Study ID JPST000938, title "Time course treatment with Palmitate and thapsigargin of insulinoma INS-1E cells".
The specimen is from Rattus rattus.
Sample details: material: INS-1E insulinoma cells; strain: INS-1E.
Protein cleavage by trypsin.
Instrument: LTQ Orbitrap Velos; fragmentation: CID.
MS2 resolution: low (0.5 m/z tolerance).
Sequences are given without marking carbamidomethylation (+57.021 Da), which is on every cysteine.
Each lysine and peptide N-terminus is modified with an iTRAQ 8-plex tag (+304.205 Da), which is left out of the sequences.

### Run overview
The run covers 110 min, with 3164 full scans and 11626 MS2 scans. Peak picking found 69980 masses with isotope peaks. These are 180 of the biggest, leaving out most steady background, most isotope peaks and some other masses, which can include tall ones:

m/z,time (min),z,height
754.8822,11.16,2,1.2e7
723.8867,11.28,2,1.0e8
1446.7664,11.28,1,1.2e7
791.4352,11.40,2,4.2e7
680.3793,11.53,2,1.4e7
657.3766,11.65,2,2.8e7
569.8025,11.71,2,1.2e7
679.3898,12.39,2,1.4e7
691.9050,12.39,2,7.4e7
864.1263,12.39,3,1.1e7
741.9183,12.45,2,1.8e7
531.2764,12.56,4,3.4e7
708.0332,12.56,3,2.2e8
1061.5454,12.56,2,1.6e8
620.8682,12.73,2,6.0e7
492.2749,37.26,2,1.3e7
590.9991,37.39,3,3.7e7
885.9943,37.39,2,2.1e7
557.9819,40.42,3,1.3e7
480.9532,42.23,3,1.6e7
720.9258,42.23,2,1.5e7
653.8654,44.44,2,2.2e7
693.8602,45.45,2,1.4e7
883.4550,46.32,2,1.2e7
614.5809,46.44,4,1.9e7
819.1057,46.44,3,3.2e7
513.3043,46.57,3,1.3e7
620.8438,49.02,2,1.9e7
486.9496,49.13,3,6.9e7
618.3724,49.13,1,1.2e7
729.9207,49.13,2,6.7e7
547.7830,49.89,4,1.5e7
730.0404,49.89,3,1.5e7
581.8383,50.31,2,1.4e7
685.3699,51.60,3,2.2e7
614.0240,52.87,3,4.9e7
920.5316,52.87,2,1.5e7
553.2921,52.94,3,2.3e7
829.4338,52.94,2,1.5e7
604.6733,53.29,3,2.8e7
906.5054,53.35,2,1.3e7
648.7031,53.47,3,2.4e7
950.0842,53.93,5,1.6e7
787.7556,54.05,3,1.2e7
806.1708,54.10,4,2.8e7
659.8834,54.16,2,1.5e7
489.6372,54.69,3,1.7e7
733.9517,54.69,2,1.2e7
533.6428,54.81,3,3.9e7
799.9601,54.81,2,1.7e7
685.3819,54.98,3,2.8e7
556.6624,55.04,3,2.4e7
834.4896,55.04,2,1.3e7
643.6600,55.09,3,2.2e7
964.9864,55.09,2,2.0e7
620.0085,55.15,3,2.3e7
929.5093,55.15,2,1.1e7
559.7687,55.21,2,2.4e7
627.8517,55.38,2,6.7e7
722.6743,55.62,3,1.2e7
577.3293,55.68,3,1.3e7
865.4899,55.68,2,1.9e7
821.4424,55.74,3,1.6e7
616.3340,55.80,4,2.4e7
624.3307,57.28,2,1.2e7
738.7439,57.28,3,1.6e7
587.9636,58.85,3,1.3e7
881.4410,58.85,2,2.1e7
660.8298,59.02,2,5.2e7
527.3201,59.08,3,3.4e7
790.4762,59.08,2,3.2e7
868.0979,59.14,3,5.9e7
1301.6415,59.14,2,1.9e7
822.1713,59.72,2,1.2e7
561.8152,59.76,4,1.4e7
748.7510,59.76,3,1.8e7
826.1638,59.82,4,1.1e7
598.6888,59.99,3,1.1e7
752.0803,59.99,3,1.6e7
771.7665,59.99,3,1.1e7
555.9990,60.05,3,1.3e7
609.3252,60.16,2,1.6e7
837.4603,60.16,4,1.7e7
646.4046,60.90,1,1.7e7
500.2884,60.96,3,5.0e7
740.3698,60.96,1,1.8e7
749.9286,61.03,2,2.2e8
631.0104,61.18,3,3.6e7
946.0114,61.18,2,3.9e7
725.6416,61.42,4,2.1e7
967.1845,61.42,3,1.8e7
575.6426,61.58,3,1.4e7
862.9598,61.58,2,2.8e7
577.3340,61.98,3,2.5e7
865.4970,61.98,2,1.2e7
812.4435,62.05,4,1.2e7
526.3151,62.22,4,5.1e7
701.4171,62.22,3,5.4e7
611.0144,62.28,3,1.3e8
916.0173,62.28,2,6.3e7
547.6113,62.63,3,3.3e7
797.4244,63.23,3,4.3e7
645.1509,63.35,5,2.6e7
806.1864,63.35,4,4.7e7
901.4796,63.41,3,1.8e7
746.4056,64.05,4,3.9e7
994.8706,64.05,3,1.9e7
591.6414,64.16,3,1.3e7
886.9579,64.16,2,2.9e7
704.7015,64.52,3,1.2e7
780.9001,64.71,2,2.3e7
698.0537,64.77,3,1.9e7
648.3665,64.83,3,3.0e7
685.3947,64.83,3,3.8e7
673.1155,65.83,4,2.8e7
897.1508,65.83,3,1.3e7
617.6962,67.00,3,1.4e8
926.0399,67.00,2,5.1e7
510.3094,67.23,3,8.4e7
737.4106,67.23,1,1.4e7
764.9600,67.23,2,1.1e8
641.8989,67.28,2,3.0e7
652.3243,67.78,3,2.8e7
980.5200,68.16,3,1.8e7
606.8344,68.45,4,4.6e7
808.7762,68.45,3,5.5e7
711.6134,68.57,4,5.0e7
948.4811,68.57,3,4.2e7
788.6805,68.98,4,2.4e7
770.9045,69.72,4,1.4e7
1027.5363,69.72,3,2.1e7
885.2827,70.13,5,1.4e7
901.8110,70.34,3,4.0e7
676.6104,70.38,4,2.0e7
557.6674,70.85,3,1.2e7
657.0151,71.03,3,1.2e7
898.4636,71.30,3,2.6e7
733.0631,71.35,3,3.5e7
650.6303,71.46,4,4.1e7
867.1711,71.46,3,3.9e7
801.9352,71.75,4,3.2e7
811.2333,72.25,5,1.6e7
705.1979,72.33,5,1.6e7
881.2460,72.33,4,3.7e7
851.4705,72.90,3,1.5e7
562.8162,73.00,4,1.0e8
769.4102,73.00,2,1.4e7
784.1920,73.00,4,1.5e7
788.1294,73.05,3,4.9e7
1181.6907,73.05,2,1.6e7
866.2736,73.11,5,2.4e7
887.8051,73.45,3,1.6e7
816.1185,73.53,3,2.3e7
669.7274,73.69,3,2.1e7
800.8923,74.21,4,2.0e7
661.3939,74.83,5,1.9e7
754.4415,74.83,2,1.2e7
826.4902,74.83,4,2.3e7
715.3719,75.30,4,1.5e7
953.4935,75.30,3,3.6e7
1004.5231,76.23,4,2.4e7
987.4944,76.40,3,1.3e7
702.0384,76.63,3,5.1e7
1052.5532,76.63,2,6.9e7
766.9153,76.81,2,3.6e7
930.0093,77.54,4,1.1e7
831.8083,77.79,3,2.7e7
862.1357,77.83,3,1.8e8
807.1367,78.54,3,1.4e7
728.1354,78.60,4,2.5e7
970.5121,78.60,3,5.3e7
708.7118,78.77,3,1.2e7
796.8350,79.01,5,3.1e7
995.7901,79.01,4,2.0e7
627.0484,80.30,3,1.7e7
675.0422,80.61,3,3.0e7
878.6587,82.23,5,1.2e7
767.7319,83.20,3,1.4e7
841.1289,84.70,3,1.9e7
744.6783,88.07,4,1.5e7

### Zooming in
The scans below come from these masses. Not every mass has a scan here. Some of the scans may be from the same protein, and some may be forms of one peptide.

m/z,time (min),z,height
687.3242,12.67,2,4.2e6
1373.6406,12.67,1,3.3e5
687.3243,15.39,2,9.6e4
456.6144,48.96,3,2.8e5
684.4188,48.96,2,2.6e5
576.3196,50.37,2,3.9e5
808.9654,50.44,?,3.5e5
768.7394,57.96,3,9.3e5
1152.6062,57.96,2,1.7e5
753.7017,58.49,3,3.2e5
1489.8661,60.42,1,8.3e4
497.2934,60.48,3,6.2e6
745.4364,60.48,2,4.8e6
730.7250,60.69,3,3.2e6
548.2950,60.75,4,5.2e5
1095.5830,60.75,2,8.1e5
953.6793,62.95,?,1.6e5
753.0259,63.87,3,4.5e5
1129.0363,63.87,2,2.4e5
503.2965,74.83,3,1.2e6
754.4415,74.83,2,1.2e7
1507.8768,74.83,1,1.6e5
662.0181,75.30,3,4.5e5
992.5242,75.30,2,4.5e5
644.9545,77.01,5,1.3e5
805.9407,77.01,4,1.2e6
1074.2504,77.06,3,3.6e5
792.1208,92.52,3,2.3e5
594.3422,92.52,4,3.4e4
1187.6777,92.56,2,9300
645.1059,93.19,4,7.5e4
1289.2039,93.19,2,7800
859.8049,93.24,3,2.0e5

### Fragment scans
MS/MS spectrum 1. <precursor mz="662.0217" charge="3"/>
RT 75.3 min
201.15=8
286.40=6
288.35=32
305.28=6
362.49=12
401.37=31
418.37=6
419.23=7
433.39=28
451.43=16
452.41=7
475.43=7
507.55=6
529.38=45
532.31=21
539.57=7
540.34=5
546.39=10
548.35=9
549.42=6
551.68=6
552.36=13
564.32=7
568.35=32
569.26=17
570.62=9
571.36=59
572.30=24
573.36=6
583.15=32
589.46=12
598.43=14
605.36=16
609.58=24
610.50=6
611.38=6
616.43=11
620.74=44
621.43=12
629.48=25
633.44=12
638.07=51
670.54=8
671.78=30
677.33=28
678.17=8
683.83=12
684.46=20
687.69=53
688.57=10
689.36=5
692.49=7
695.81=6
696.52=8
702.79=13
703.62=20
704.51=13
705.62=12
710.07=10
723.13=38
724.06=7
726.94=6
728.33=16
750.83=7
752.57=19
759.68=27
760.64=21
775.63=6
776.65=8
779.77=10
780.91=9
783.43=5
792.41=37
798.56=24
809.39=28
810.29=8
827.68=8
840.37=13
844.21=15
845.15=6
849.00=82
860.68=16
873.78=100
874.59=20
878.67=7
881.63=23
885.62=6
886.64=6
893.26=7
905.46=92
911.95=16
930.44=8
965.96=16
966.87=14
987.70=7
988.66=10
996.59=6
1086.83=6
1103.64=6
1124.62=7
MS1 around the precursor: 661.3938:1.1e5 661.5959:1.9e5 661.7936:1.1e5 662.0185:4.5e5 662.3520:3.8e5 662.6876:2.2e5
Likeliest peptide: QVGYEDQW(diox)LQLLR
Conf.: 90%
Ion assignments: 288.35 (y2) | 401.37 (y3) | 433.39 (b1) | 529.38 (y4) | 532.31 (b2) | 552.36 (y8^2+) | 571.36 (b3-H2O) | 572.30 (b3-H2O iso1) | 589.46 (b3) | 671.78 (b8^2+) | 726.94 (y11^2+) | 728.33 (b9^2+) | 752.57 (b4) | 776.65 (y12^2+) | 792.41 (b10^2+) | 849.00 (b11^2+) | 860.68 (y6) | 881.63 (b5) | 905.46 (b12^2+) | 988.66 (y7) | 996.59 (b6) | 1103.64 (y8) | 1124.62 (b7)

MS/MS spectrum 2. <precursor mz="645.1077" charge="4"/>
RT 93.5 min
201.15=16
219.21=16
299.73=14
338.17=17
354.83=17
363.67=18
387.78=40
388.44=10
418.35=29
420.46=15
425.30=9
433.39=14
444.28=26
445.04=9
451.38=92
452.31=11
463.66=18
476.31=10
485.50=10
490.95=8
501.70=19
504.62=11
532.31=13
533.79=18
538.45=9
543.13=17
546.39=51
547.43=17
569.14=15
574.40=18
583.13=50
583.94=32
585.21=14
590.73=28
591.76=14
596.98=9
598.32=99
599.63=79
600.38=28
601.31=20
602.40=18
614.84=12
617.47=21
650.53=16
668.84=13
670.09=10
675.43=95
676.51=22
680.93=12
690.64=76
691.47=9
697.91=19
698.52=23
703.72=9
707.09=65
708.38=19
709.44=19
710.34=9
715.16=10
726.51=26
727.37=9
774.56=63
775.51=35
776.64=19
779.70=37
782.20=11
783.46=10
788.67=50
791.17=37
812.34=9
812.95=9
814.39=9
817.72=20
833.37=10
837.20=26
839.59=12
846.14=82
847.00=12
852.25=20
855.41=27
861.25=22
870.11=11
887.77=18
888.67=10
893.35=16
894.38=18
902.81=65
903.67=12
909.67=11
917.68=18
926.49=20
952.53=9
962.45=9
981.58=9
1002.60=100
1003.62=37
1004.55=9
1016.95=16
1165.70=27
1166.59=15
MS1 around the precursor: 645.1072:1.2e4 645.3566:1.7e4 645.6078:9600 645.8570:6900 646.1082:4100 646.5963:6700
Likeliest peptide: LQEVLDYLTNSASLQM(ox)K
Conf.: 99%
Ion assignments: 418.35 (b1) | 420.46 (y4^2+) | 433.39 (y1-H2O) | 451.38 (y1) | 452.31 (y1 iso1) | 546.39 (b2) | 547.43 (b2 iso1) | 598.32 (y2) | 599.63 (y8^2+) | 650.53 (y9^2+) | 675.43 (b3) | 676.51 (b3 iso1) | 690.64 (b9^2+) | 707.09 (y10^2+) | 726.51 (y3) | 727.37 (y3 iso1) | 774.56 (b4) | 775.51 (b4 iso1) | 788.67 (y11^2+) | 791.17 (b11^2+) | 839.59 (y4) | 846.14 (y12^2+) | 870.11 (b13^2+) | 902.81 (y13^2+) | 926.49 (y5 or b14^2+) | 1002.60 (b6) | 1003.62 (b6 iso1) | 1165.70 (b7) | 1166.59 (b7 iso1)

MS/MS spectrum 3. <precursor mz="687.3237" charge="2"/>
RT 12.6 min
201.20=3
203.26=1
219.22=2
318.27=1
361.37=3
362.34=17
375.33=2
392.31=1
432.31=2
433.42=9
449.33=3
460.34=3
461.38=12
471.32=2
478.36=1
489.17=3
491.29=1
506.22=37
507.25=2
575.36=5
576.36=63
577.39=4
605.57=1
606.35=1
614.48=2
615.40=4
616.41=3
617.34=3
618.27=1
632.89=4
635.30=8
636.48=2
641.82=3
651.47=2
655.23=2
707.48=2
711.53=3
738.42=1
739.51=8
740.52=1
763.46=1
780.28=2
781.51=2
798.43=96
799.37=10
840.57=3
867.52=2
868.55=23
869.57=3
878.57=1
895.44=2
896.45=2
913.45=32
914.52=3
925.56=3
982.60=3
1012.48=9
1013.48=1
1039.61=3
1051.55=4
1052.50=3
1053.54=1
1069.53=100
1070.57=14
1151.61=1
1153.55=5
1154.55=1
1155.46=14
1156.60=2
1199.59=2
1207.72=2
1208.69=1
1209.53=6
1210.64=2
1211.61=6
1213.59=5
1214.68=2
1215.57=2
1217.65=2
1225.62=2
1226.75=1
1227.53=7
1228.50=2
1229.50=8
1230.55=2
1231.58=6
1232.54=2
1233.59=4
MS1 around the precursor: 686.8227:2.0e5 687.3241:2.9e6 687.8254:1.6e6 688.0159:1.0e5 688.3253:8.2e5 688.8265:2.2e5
Likeliest peptide: GVDYEGGGCR
Conf.: 99%
Ion assignments: 362.34 (b1) | 432.31 (y4-NH3) | 433.42 (a2) | 449.33 (y4) | 461.38 (b2) | 506.22 (y5) | 507.25 (y5 iso1) | 576.36 (b3) | 577.39 (b3 iso1) | 635.30 (y6) | 636.48 (y6 iso1) | 711.53 (a4) | 739.51 (b4) | 740.52 (b4 iso1) | 798.43 (y7) | 799.37 (y7 iso1) | 868.55 (b5) | 869.57 (b5 iso1) | 895.44 (y8-H2O) | 913.45 (y8) | 914.52 (y8 iso1) | 925.56 (b6) | 982.60 (b7) | 1012.48 (y9) | 1013.48 (y9 iso1) | 1039.61 (b8) | 1199.59 (b9)

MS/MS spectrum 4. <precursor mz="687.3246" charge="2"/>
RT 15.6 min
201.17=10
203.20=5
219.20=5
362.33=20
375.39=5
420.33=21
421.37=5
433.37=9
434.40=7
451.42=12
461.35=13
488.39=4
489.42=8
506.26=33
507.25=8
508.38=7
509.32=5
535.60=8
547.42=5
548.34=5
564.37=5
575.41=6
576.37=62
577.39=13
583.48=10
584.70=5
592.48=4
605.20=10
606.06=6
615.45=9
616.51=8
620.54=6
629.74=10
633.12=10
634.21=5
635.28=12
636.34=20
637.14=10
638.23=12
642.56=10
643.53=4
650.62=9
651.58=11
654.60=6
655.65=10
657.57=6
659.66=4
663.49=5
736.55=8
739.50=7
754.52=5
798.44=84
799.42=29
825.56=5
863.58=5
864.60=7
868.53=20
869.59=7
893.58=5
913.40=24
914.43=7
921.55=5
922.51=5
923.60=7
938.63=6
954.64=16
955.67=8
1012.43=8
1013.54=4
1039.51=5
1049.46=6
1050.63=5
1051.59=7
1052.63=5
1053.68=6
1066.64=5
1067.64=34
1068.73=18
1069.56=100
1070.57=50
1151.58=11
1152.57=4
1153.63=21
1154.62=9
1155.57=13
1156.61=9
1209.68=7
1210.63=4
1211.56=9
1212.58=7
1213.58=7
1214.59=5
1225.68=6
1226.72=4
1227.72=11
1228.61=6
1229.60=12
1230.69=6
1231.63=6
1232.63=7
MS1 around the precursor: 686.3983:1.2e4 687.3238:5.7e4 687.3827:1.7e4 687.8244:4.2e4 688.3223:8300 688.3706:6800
Same precursor as scan 3, but 3 min later. Shared peaks include scan 3's b4, b5, b8, y5, y6, y7, y8 and y9.
Likeliest peptide: GVDYEGGGCR
Conf.: 99%
Ion assignments: 362.33 (b1) | 433.37 (a2) | 461.35 (b2) | 506.26 (y5) | 507.25 (y5 iso1) | 548.34 (a3) | 576.37 (b3) | 577.39 (b3 iso1) | 635.28 (y6) | 739.50 (b4) | 798.44 (y7) | 799.42 (y7 iso1) | 868.53 (b5) | 869.59 (b5 iso1) | 913.40 (y8) | 914.43 (y8 iso1) | 1012.43 (y9) | 1013.54 (y9 iso1) | 1039.51 (b8)

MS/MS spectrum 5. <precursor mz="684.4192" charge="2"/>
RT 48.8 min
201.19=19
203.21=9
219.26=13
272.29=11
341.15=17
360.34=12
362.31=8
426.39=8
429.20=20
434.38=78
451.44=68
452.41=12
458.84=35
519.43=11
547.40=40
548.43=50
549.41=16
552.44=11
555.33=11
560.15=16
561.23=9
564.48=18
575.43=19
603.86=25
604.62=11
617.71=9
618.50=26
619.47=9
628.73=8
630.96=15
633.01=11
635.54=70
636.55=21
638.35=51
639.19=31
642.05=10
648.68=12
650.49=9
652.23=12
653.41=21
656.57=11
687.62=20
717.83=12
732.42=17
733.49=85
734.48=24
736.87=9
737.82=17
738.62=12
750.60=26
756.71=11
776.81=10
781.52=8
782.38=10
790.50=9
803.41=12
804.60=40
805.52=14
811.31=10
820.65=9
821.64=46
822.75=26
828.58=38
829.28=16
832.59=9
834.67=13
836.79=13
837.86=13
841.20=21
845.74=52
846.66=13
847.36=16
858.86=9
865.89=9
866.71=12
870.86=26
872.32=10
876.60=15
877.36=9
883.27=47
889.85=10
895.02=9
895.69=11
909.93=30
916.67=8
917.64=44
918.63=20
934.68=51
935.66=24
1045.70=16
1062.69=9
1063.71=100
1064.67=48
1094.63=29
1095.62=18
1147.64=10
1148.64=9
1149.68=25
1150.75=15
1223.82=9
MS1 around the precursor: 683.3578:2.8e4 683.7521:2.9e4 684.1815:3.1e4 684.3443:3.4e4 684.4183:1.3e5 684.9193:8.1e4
Likeliest peptide: EIADAIK
Conf.: 85%
Ion assignments: 434.38 (b1) | 451.44 (y1) | 452.41 (y1 iso1) | 519.43 (a2) | 547.40 (b2) | 564.48 (y2) | 618.50 (b3) | 619.47 (b3 iso1) | 635.54 (y3) | 636.55 (y3 iso1) | 733.49 (b4) | 734.48 (b4 iso1) | 750.60 (y4) | 804.60 (b5) | 805.52 (b5 iso1) | 821.64 (y5) | 822.75 (y5 iso1) | 916.67 (y6-H2O) | 917.64 (b6) | 918.63 (b6 iso1) | 934.68 (y6) | 935.66 (y6 iso1)

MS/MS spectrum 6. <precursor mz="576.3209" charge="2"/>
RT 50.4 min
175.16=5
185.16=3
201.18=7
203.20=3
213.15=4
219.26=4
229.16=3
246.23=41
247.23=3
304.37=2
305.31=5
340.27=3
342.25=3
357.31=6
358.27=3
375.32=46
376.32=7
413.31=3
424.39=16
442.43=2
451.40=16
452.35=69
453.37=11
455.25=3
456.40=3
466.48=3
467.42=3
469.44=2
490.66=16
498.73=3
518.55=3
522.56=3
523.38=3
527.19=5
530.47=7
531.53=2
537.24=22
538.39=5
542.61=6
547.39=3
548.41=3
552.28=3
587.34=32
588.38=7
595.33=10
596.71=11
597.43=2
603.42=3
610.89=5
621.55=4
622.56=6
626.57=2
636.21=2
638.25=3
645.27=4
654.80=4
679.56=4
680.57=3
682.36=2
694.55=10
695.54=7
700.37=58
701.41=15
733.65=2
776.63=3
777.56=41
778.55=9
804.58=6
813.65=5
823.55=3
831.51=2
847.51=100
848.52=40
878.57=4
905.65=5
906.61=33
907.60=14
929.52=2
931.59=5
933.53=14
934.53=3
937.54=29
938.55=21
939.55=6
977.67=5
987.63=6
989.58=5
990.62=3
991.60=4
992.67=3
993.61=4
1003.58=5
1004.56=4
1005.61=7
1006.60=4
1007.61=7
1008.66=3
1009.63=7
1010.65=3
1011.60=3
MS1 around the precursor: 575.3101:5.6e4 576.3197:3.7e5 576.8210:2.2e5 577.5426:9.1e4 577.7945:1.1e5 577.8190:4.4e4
Likeliest peptide: FLPDEAR
Conf.: 98%
Ion assignments: 175.16 (y1) | 246.23 (y2) | 357.31 (y3-H2O) | 375.32 (y3) | 376.32 (y3 iso1) | 424.39 (a1) | 452.35 (b1) | 453.37 (b1 iso1) | 547.39 (b2-H2O) | 587.34 (y5) | 588.38 (y5 iso1) | 700.37 (y6) | 701.41 (y6 iso1) | 777.56 (b4) | 778.55 (b4 iso1) | 906.61 (b5) | 907.60 (b5 iso1) | 977.67 (b6)

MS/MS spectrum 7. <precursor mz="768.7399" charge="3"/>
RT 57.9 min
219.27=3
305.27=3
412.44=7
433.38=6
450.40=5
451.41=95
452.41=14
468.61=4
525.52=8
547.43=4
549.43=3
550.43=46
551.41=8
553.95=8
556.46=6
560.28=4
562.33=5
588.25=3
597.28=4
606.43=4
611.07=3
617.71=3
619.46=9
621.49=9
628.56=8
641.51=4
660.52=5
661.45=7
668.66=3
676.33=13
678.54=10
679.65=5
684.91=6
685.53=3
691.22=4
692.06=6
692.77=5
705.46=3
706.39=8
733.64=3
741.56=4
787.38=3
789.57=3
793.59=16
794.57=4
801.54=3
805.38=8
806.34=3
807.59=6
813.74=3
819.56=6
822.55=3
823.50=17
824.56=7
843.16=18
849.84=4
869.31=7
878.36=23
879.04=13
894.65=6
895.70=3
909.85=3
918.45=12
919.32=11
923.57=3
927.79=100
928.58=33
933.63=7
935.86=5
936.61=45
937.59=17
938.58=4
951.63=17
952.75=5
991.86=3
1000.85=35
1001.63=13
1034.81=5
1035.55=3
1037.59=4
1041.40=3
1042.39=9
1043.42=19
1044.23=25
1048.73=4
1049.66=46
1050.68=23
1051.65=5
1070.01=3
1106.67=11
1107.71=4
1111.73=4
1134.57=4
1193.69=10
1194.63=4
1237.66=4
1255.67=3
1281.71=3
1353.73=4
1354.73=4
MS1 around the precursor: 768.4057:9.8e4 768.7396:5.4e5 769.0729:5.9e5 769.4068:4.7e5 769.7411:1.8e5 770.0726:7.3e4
Likeliest peptide: QENFILGSCGTDQVK
Conf.: 99%
Ion assignments: 451.41 (y1) | 452.41 (y1 iso1) | 550.43 (y2) | 551.41 (y2 iso1) | 556.46 (y7^2+) | 562.33 (b2) | 619.46 (y9-H2O^2+) | 628.56 (y9^2+) | 660.52 (y3-H2O) | 661.45 (y3-NH3) | 676.33 (b3) | 678.54 (y3) | 679.65 (y3 iso1) | 684.91 (y10^2+) | 741.56 (y11^2+) | 793.59 (y4) | 794.57 (y4 iso1) | 823.50 (b4) | 824.56 (b4 iso1) | 878.36 (b13^2+) | 894.65 (y5) | 895.70 (y5 iso1) | 918.45 (b14-H2O^2+ or b5-H2O) | 927.79 (b14^2+) | 933.63 (y6-H2O) | 936.61 (b5 or y14^2+) | 951.63 (y6) | 952.75 (y6 iso1) | 1049.66 (b6) | 1050.68 (b6 iso1) | 1106.67 (b7) | 1107.71 (b7 iso1) | 1111.73 (y7) | 1193.69 (b8) | 1194.63 (b8 iso1) | 1255.67 (y9) | 1353.73 (b9) | 1354.73 (b9 iso1)

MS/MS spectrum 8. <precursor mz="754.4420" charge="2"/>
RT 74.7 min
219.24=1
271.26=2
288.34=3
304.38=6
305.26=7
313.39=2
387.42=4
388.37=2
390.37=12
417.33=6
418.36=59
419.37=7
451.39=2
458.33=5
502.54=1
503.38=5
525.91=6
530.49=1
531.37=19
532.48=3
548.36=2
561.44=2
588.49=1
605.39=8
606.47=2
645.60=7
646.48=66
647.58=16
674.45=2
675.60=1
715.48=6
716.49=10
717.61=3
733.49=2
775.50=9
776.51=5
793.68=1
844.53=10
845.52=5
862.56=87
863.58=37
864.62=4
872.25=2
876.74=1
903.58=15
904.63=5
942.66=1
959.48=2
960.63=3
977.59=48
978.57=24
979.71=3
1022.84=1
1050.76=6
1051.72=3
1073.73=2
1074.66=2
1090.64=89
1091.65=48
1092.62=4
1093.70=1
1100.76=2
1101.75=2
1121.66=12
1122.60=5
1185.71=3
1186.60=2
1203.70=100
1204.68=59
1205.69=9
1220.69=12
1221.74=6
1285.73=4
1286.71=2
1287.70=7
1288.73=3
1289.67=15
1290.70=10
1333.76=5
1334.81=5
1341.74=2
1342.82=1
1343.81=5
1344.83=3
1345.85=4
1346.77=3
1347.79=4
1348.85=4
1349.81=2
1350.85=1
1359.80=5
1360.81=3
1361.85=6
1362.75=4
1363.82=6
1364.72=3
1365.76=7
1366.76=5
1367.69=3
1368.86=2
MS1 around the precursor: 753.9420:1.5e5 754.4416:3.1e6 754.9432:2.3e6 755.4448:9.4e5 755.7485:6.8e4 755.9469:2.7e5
Likeliest peptide: LLDEQFAVLR
Conf.: 99%
Ion assignments: 271.26 (y2-NH3) | 288.34 (y2) | 387.42 (y3) | 390.37 (a1) | 418.36 (b1) | 419.37 (b1 iso1) | 458.33 (y4) | 503.38 (a2) | 531.37 (b2) | 532.48 (b2 iso1) | 605.39 (y5) | 606.47 (y5 iso1) | 646.48 (b3) | 647.58 (b3 iso1) | 715.48 (y6-H2O) | 716.49 (y6-NH3) | 717.61 (y6-NH3 iso1) | 733.49 (y6) | 775.50 (b4) | 776.51 (b4 iso1) | 844.53 (y7-H2O) | 862.56 (y7) | 863.58 (y7 iso1) | 903.58 (b5) | 904.63 (b5 iso1) | 977.59 (y8) | 978.57 (y8 iso1) | 1050.76 (b6) | 1051.72 (b6 iso1) | 1090.64 (y9) | 1091.65 (y9 iso1) | 1121.66 (b7) | 1122.60 (b7 iso1) | 1203.70 (b8-NH3) | 1204.68 (b8-NH3 iso1) | 1220.69 (b8) | 1221.74 (b8 iso1) | 1333.76 (b9)

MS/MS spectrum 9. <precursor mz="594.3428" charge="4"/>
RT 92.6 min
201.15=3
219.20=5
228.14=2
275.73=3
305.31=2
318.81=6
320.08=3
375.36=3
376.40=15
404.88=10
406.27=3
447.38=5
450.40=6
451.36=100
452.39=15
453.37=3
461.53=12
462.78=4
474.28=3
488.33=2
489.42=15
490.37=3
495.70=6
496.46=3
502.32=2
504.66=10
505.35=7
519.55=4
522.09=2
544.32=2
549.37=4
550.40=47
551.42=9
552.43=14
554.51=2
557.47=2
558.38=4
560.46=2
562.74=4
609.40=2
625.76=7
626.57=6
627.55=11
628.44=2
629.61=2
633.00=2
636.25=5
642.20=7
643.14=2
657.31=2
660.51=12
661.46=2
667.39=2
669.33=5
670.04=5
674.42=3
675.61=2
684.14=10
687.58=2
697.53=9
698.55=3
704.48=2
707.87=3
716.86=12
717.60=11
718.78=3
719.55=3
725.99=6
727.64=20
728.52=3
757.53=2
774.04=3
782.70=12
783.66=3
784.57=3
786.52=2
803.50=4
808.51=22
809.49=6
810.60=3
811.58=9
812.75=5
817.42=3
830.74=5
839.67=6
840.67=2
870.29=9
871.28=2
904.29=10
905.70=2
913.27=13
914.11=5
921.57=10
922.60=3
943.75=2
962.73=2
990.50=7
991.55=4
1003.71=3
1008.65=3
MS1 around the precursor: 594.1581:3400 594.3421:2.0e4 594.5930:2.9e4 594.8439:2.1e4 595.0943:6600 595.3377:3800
Likeliest peptide: ALM(ox)DGLSLESLLNFVK
Conf.: 99%
Ion assignments: 376.40 (b1) | 404.88 (b5^2+) | 451.36 (y1) | 452.39 (y1 iso1) | 461.53 (b6^2+ or a2) | 489.42 (b2) | 490.37 (b2 iso1) | 550.40 (y2) | 551.42 (y2 iso1) | 552.43 (b8-H2O^2+) | 627.55 (y8^2+) | 660.51 (b10-H2O^2+) | 684.14 (y9^2+) | 697.53 (y3) | 698.55 (y3 iso1) | 716.86 (b11-H2O^2+) | 727.64 (y10^2+) | 782.70 (b12^2+) | 808.51 (b5) | 809.49 (b5 iso1) | 811.58 (y4) | 870.29 (y13^2+) | 904.29 (b14-H2O^2+) | 913.27 (b14^2+) | 921.57 (b6) | 922.60 (b6 iso1) | 1008.65 (b7)

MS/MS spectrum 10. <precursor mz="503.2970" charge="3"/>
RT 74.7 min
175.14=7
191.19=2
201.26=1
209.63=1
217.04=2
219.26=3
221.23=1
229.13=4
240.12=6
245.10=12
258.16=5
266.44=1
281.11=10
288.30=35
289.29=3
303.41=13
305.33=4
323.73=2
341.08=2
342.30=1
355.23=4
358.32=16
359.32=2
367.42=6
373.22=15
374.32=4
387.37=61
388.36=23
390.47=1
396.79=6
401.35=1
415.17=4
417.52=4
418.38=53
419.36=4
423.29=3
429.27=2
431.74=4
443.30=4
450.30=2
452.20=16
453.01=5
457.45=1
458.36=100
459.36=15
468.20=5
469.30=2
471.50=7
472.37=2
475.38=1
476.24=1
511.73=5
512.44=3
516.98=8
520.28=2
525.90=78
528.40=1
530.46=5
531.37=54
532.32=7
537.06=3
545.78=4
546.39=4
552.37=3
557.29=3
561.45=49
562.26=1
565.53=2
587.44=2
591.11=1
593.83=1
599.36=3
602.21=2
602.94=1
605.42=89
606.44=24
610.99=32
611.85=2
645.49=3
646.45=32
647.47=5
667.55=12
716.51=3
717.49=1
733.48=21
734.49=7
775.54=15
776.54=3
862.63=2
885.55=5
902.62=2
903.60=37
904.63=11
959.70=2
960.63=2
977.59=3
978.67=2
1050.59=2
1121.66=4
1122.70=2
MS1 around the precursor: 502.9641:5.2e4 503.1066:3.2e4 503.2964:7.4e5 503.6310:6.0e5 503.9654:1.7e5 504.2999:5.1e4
Same neutral mass as scan 8, at another charge and at about the same time. Shared peaks include that scan's b7, y2, y3, y4, y5, y6, y7 and y8.
Likeliest peptide: LLDEQFAVLR
Conf.: 99%
Ion assignments: 175.14 (y1) | 288.30 (y2) | 303.41 (y5^2+) | 367.42 (y6^2+) | 387.37 (y3) | 418.38 (b1) | 419.36 (b1 iso1) | 431.74 (y7^2+) | 452.20 (b5^2+) | 458.36 (y4) | 459.36 (y4 iso1) | 525.90 (b6^2+) | 531.37 (b2) | 532.32 (b2 iso1) | 545.78 (y9^2+) | 552.37 (b7-H2O^2+) | 561.45 (b7^2+) | 605.42 (y5) | 606.44 (y5 iso1) | 610.99 (b8^2+) | 646.45 (b3) | 647.47 (b3 iso1) | 667.55 (b9^2+) | 716.51 (y6-NH3) | 717.49 (y6-NH3 iso1) | 733.48 (y6) | 734.49 (y6 iso1) | 775.54 (b4) | 776.54 (b4 iso1) | 862.63 (y7) | 885.55 (b5-H2O) | 903.60 (b5) | 904.63 (b5 iso1) | 977.59 (y8) | 978.67 (y8 iso1) | 1050.59 (b6) | 1121.66 (b7) | 1122.70 (b7 iso1)

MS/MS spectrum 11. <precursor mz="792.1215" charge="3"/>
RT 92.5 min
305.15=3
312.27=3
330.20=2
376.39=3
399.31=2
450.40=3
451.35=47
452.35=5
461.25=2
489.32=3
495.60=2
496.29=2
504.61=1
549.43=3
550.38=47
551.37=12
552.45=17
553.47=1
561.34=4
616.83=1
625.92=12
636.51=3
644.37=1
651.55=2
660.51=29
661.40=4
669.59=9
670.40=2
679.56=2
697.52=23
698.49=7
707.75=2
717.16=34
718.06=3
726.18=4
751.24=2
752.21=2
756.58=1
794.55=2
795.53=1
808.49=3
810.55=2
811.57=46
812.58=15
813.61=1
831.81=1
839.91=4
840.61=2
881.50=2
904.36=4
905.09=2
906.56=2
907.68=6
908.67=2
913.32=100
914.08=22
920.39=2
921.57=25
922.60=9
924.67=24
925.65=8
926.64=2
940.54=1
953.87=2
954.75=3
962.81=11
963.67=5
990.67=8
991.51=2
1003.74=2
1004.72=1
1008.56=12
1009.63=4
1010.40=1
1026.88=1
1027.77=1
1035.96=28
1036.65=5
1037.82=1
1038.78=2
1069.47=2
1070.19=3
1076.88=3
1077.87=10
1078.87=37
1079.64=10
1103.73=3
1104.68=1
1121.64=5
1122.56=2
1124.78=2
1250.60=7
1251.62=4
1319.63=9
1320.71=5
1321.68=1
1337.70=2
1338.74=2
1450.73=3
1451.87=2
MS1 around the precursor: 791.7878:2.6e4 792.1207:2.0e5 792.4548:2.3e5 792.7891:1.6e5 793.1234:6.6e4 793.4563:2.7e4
The same neutral mass as scan 9, at another charge and at about the same time. Shared peaks include that scan's b5, b6, b7, b14^2+, y1, y2, y3 and y4.
Likeliest peptide: ALM(ox)DGLSLESLLNFVK
Conf.: 99%
Ion assignments: 376.39 (b1) | 451.35 (y1) | 452.35 (y1 iso1) | 489.32 (b2) | 550.38 (y2) | 551.37 (y2 iso1) | 552.45 (b8-H2O^2+) | 561.34 (b8^2+) | 625.92 (b9^2+) | 636.51 (b3) | 660.51 (b10-H2O^2+) | 669.59 (b10^2+) | 697.52 (y3) | 698.49 (y3 iso1) | 717.16 (b11-H2O^2+) | 726.18 (b11^2+) | 794.55 (y4-NH3) | 795.53 (y4-NH3 iso1) | 808.49 (b5) | 811.57 (y4) | 907.68 (y5-NH3) | 908.67 (y5-NH3 iso1) | 913.32 (b14^2+) | 921.57 (b6) | 922.60 (b6 iso1) | 924.67 (y5) | 925.65 (y5 iso1) | 962.81 (b15^2+) | 990.67 (b7-H2O) | 991.51 (b7-H2O iso1) | 1008.56 (b7) | 1009.63 (b7 iso1) | 1103.73 (b8-H2O) | 1104.68 (b8-H2O iso1) | 1121.64 (b8) | 1122.56 (b8 iso1) | 1250.60 (b9) | 1251.62 (b9 iso1) | 1337.70 (b10) | 1338.74 (b10 iso1) | 1450.73 (b11) | 1451.87 (b11 iso1)

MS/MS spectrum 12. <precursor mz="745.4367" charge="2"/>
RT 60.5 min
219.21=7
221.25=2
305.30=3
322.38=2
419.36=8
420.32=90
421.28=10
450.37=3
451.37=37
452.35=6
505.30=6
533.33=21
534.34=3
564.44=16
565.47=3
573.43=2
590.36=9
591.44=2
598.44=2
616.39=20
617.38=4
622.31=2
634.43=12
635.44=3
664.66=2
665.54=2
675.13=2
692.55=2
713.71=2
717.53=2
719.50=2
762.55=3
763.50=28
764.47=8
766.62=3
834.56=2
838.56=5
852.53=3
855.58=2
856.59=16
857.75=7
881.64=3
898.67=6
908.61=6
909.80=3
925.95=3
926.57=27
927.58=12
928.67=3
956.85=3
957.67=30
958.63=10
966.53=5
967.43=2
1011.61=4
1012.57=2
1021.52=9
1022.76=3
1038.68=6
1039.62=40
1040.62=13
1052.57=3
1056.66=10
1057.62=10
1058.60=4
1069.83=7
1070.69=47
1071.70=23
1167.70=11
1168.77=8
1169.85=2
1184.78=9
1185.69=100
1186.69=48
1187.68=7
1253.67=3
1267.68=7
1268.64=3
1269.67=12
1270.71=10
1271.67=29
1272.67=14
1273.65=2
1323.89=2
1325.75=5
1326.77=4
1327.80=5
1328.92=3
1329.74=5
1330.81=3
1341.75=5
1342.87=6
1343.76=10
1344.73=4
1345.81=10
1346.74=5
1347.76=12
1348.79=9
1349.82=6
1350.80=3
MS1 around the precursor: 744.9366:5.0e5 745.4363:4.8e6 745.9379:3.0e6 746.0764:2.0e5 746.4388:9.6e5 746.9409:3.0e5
Likeliest peptide: DLTEYLK
Conf.: 98%
Ion assignments: 420.32 (b1) | 421.28 (b1 iso1) | 451.37 (y1) | 452.35 (y1 iso1) | 505.30 (a2) | 533.33 (b2) | 534.34 (b2 iso1) | 564.44 (y2) | 565.47 (y2 iso1) | 616.39 (b3-H2O) | 617.38 (b3-H2O iso1) | 634.43 (b3) | 635.44 (b3 iso1) | 763.50 (b4) | 764.47 (b4 iso1) | 838.56 (y4-H2O) | 856.59 (y4) | 857.75 (y4 iso1) | 908.61 (b5-H2O) | 909.80 (b5-H2O iso1) | 926.57 (b5) | 927.58 (b5 iso1) | 957.67 (y5) | 958.63 (y5 iso1) | 1011.61 (a6) | 1021.52 (b6-H2O) | 1039.62 (b6) | 1040.62 (b6 iso1) | 1070.69 (y6) | 1071.70 (y6 iso1)

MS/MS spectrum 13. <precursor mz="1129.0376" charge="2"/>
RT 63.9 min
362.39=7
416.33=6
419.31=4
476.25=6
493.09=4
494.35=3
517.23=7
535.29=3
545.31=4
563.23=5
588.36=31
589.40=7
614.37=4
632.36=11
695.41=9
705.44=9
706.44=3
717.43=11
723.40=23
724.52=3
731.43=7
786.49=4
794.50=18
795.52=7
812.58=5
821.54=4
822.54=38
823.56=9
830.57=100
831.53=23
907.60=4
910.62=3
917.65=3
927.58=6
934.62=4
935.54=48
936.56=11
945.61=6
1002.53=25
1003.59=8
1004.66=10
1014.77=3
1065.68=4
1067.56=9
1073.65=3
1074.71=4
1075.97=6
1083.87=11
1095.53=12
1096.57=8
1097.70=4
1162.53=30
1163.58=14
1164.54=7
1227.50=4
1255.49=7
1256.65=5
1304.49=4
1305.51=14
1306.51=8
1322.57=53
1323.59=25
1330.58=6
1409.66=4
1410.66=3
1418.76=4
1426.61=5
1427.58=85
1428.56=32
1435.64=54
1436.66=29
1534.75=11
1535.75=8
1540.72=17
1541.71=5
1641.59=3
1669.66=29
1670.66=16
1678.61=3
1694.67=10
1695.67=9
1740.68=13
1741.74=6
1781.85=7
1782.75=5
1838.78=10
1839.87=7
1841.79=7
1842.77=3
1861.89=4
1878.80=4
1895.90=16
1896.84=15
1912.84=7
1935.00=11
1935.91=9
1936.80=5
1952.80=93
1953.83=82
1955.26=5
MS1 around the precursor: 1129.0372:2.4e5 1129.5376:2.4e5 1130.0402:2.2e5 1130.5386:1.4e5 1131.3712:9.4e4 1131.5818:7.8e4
Likeliest peptide: GGGSCVLCCGDLEATALGR
Conf.: 99%
Ion assignments: 362.39 (b1) | 416.33 (y4) | 419.31 (b2) | 476.25 (b3) | 517.23 (y5) | 535.29 (a4) | 545.31 (b4-H2O) | 563.23 (b4) | 588.36 (y6) | 589.40 (y6 iso1) | 695.41 (a5) | 705.44 (b5-H2O) | 706.44 (b5-H2O iso1) | 717.43 (y7) | 723.40 (b5) | 724.52 (b5 iso1) | 794.50 (a6) | 822.54 (b6) | 823.56 (b6 iso1) | 830.57 (y8) | 831.53 (y8 iso1) | 907.60 (a7) | 927.58 (y9-H2O) | 935.54 (b7) | 936.56 (b7 iso1) | 945.61 (y9) | 1002.53 (y10) | 1003.59 (y10 iso1) | 1067.56 (a8) | 1095.53 (b8) | 1096.57 (b8 iso1) | 1162.53 (y11) | 1163.58 (y11 iso1) | 1255.49 (b9) | 1256.65 (b9 iso1) | 1304.49 (y12-H2O) | 1305.51 (y12-NH3) | 1306.51 (y12-NH3 iso1) | 1322.57 (y12) | 1323.59 (y12 iso1) | 1409.66 (b11-H2O) | 1410.66 (b11-H2O iso1) | 1427.58 (b11) | 1428.56 (b11 iso1) | 1435.64 (y13) | 1436.66 (y13 iso1) | 1534.75 (y14) | 1535.75 (y14 iso1) | 1540.72 (b12) | 1541.71 (b12 iso1) | 1669.66 (b13) | 1670.66 (b13 iso1) | 1694.67 (y15) | 1695.67 (y15 iso1) | 1740.68 (b14) | 1741.74 (b14 iso1) | 1781.85 (y16) | 1782.75 (y16 iso1) | 1838.78 (y17) | 1839.87 (y17 iso1) | 1841.79 (b15) | 1842.77 (b15 iso1) | 1878.80 (y18-NH3) | 1895.90 (y18) | 1896.84 (y18 iso1) | 1912.84 (b16)

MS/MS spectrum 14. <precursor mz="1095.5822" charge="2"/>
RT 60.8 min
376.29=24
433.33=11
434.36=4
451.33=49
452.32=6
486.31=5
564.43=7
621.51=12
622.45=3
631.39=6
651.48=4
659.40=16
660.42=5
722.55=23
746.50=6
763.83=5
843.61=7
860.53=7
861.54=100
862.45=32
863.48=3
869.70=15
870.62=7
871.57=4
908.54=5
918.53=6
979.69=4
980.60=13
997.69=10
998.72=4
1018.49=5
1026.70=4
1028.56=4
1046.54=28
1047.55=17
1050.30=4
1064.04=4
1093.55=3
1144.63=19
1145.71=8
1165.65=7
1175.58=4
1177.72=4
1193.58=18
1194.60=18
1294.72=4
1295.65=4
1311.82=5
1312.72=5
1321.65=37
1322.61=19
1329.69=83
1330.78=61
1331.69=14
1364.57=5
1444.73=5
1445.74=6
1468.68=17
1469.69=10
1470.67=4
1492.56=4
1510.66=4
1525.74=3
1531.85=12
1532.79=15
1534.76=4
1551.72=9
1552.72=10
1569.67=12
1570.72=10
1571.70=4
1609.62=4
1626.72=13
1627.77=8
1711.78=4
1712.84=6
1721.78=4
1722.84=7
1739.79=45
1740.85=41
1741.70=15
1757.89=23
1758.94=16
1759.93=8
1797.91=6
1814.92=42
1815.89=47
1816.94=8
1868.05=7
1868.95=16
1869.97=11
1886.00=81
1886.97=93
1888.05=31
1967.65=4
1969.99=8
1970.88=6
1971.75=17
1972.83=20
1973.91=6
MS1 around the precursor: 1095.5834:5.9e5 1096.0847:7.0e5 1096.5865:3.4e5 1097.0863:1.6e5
Likeliest peptide: AGPESDGQFQFTGIK
Conf.: 99%
Ion assignments: 376.29 (b1) | 433.33 (b2 or y1-H2O) | 451.33 (y1) | 452.32 (y1 iso1) | 564.43 (y2) | 621.51 (y3) | 622.45 (y3 iso1) | 631.39 (a4) | 659.40 (b4) | 660.42 (b4 iso1) | 722.55 (y4) | 746.50 (b5) | 861.54 (b6) | 862.45 (b6 iso1) | 869.70 (y5) | 870.62 (y5 iso1) | 918.53 (b7) | 979.69 (y6-H2O) | 980.60 (y6-NH3) | 997.69 (y6) | 998.72 (y6 iso1) | 1018.49 (a8) | 1028.56 (b8-H2O) | 1046.54 (b8) | 1047.55 (b8 iso1) | 1144.63 (y7) | 1145.71 (y7 iso1) | 1165.65 (a9) | 1175.58 (b9-H2O) | 1193.58 (b9) | 1311.82 (y9-H2O) | 1321.65 (b10) | 1322.61 (b10 iso1) | 1329.69 (y9) | 1330.78 (y9 iso1) | 1444.73 (y10) | 1468.68 (b11) | 1469.69 (b11 iso1) | 1531.85 (y11) | 1551.72 (b12-H2O) | 1569.67 (b12) | 1570.72 (b12 iso1) | 1626.72 (b13) | 1627.77 (b13 iso1) | 1721.78 (b14-H2O) | 1722.84 (b14-NH3) | 1739.79 (b14) | 1740.85 (b14 iso1) | 1757.89 (y13) | 1758.94 (y13 iso1) | 1797.91 (y14-NH3) | 1814.92 (y14) | 1815.89 (y14 iso1)

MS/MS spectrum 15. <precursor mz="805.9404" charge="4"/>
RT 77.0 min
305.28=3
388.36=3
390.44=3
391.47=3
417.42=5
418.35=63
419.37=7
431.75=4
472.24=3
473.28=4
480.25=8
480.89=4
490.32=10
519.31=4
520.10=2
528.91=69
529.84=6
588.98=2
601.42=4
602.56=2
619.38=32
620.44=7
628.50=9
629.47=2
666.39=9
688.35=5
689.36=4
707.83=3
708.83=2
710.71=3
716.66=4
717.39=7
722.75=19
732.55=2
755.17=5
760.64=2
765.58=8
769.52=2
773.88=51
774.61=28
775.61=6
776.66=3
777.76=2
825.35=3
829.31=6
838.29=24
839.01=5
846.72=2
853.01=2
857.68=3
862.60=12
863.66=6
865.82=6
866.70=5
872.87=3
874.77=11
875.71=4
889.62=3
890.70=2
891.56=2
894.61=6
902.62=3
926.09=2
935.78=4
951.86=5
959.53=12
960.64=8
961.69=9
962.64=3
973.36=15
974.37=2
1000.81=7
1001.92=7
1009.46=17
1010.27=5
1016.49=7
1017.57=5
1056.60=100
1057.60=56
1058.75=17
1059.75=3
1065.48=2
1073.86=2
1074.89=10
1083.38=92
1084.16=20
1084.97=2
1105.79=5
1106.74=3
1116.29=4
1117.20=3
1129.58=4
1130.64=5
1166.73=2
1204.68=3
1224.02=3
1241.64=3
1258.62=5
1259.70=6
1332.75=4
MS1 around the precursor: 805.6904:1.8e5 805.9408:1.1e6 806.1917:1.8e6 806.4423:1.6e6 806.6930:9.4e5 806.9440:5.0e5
Likeliest peptide: IPLFNTDVDNLEGKPPPVFASEGR
Conf.: 99%
Ion assignments: 390.44 (a1) | 418.35 (b1) | 419.37 (b1 iso1) | 519.31 (y5) | 528.91 (y10^2+) | 628.50 (b3) | 629.47 (b3 iso1) | 666.39 (y6) | 773.88 (y12^2+) | 838.29 (y13^2+) | 862.60 (y8) | 863.66 (y8 iso1) | 889.62 (b5) | 890.70 (b5 iso1) | 894.61 (y14^2+) | 959.53 (y9) | 960.64 (y9 iso1) | 1009.46 (y16^2+) | 1056.60 (y10) | 1057.60 (y10 iso1) | 1083.38 (b14^2+) | 1105.79 (b7) | 1106.74 (b7 iso1) | 1116.29 (y18^2+) | 1166.73 (y19^2+) | 1204.68 (b8)

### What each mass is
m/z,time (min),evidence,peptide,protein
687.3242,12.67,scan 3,GVDYEGGGCR,Plod3
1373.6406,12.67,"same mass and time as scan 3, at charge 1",GVDYEGGGCR,Plod3
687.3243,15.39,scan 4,GVDYEGGGCR,Plod3
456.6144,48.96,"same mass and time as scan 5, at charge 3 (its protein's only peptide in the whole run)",EIADAIK,Sdf4 (rests on one peptide)
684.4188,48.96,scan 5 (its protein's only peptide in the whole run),EIADAIK,Sdf4 (rests on one peptide)
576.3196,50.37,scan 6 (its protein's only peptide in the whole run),FLPDEAR,Ndufc2 (rests on one peptide)
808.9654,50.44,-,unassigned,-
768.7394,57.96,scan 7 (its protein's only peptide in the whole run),QENFILGSCGTDQVK,Rogdi (rests on one peptide)
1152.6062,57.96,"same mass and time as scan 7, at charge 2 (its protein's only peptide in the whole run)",QENFILGSCGTDQVK,Rogdi (rests on one peptide)
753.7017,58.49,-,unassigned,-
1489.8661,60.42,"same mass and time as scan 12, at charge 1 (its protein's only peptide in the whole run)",DLTEYLK,Pds5a (or a close relative) (rests on one peptide)
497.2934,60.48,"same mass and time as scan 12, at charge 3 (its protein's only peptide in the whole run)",DLTEYLK,Pds5a (or a close relative) (rests on one peptide)
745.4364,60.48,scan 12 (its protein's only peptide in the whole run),DLTEYLK,Pds5a (or a close relative) (rests on one peptide)
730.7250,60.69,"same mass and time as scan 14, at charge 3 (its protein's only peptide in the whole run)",AGPESDGQFQFTGIK,Atp5mk (rests on one peptide)
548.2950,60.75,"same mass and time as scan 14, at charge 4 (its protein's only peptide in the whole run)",AGPESDGQFQFTGIK,Atp5mk (rests on one peptide)
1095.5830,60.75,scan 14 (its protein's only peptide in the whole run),AGPESDGQFQFTGIK,Atp5mk (rests on one peptide)
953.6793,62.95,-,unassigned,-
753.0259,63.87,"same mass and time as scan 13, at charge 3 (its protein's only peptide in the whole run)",GGGSCVLCCGDLEATALGR,Zfp598 (rests on one peptide)
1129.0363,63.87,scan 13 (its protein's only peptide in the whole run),GGGSCVLCCGDLEATALGR,Zfp598 (rests on one peptide)
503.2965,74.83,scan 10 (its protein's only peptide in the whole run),LLDEQFAVLR,Hip1r (rests on one peptide)
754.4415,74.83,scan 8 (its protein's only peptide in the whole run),LLDEQFAVLR,Hip1r (rests on one peptide)
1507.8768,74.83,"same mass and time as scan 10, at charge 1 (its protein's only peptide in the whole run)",LLDEQFAVLR,Hip1r (rests on one peptide)
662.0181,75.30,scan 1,QVGYEDQW(diox)LQLLR,Plod3
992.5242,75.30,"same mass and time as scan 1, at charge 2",QVGYEDQW(diox)LQLLR,Plod3
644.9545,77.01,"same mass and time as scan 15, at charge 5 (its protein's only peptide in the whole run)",IPLFNTDVDNLEGKPPPVFASEGR,Pus7 (rests on one peptide)
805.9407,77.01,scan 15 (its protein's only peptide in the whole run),IPLFNTDVDNLEGKPPPVFASEGR,Pus7 (rests on one peptide)
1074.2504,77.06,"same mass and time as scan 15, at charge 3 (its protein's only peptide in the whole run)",IPLFNTDVDNLEGKPPPVFASEGR,Pus7 (rests on one peptide)
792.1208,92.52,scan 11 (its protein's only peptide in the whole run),ALM(ox)DGLSLESLLNFVK,Nrdc (rests on one peptide)
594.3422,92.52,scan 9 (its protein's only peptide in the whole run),ALM(ox)DGLSLESLLNFVK,Nrdc (rests on one peptide)
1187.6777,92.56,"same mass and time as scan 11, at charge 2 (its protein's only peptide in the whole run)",ALM(ox)DGLSLESLLNFVK,Nrdc (rests on one peptide)
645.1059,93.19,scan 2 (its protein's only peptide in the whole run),LQEVLDYLTNSASLQM(ox)K,Uba3 (rests on one peptide)
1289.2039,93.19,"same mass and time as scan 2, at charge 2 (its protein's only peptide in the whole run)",LQEVLDYLTNSASLQM(ox)K,Uba3 (rests on one peptide)
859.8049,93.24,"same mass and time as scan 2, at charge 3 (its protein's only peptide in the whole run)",LQEVLDYLTNSASLQM(ox)K,Uba3 (rests on one peptide)

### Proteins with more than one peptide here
- Scans 1, 3 and 4: 2 peptides of Multifunctional procollagen lysine hydroxylase and glycosyltransferase LH3 (Plod3, Q5U367, Rattus norvegicus). These scans cover residues 619-631 and 686-695 of its 741 residues.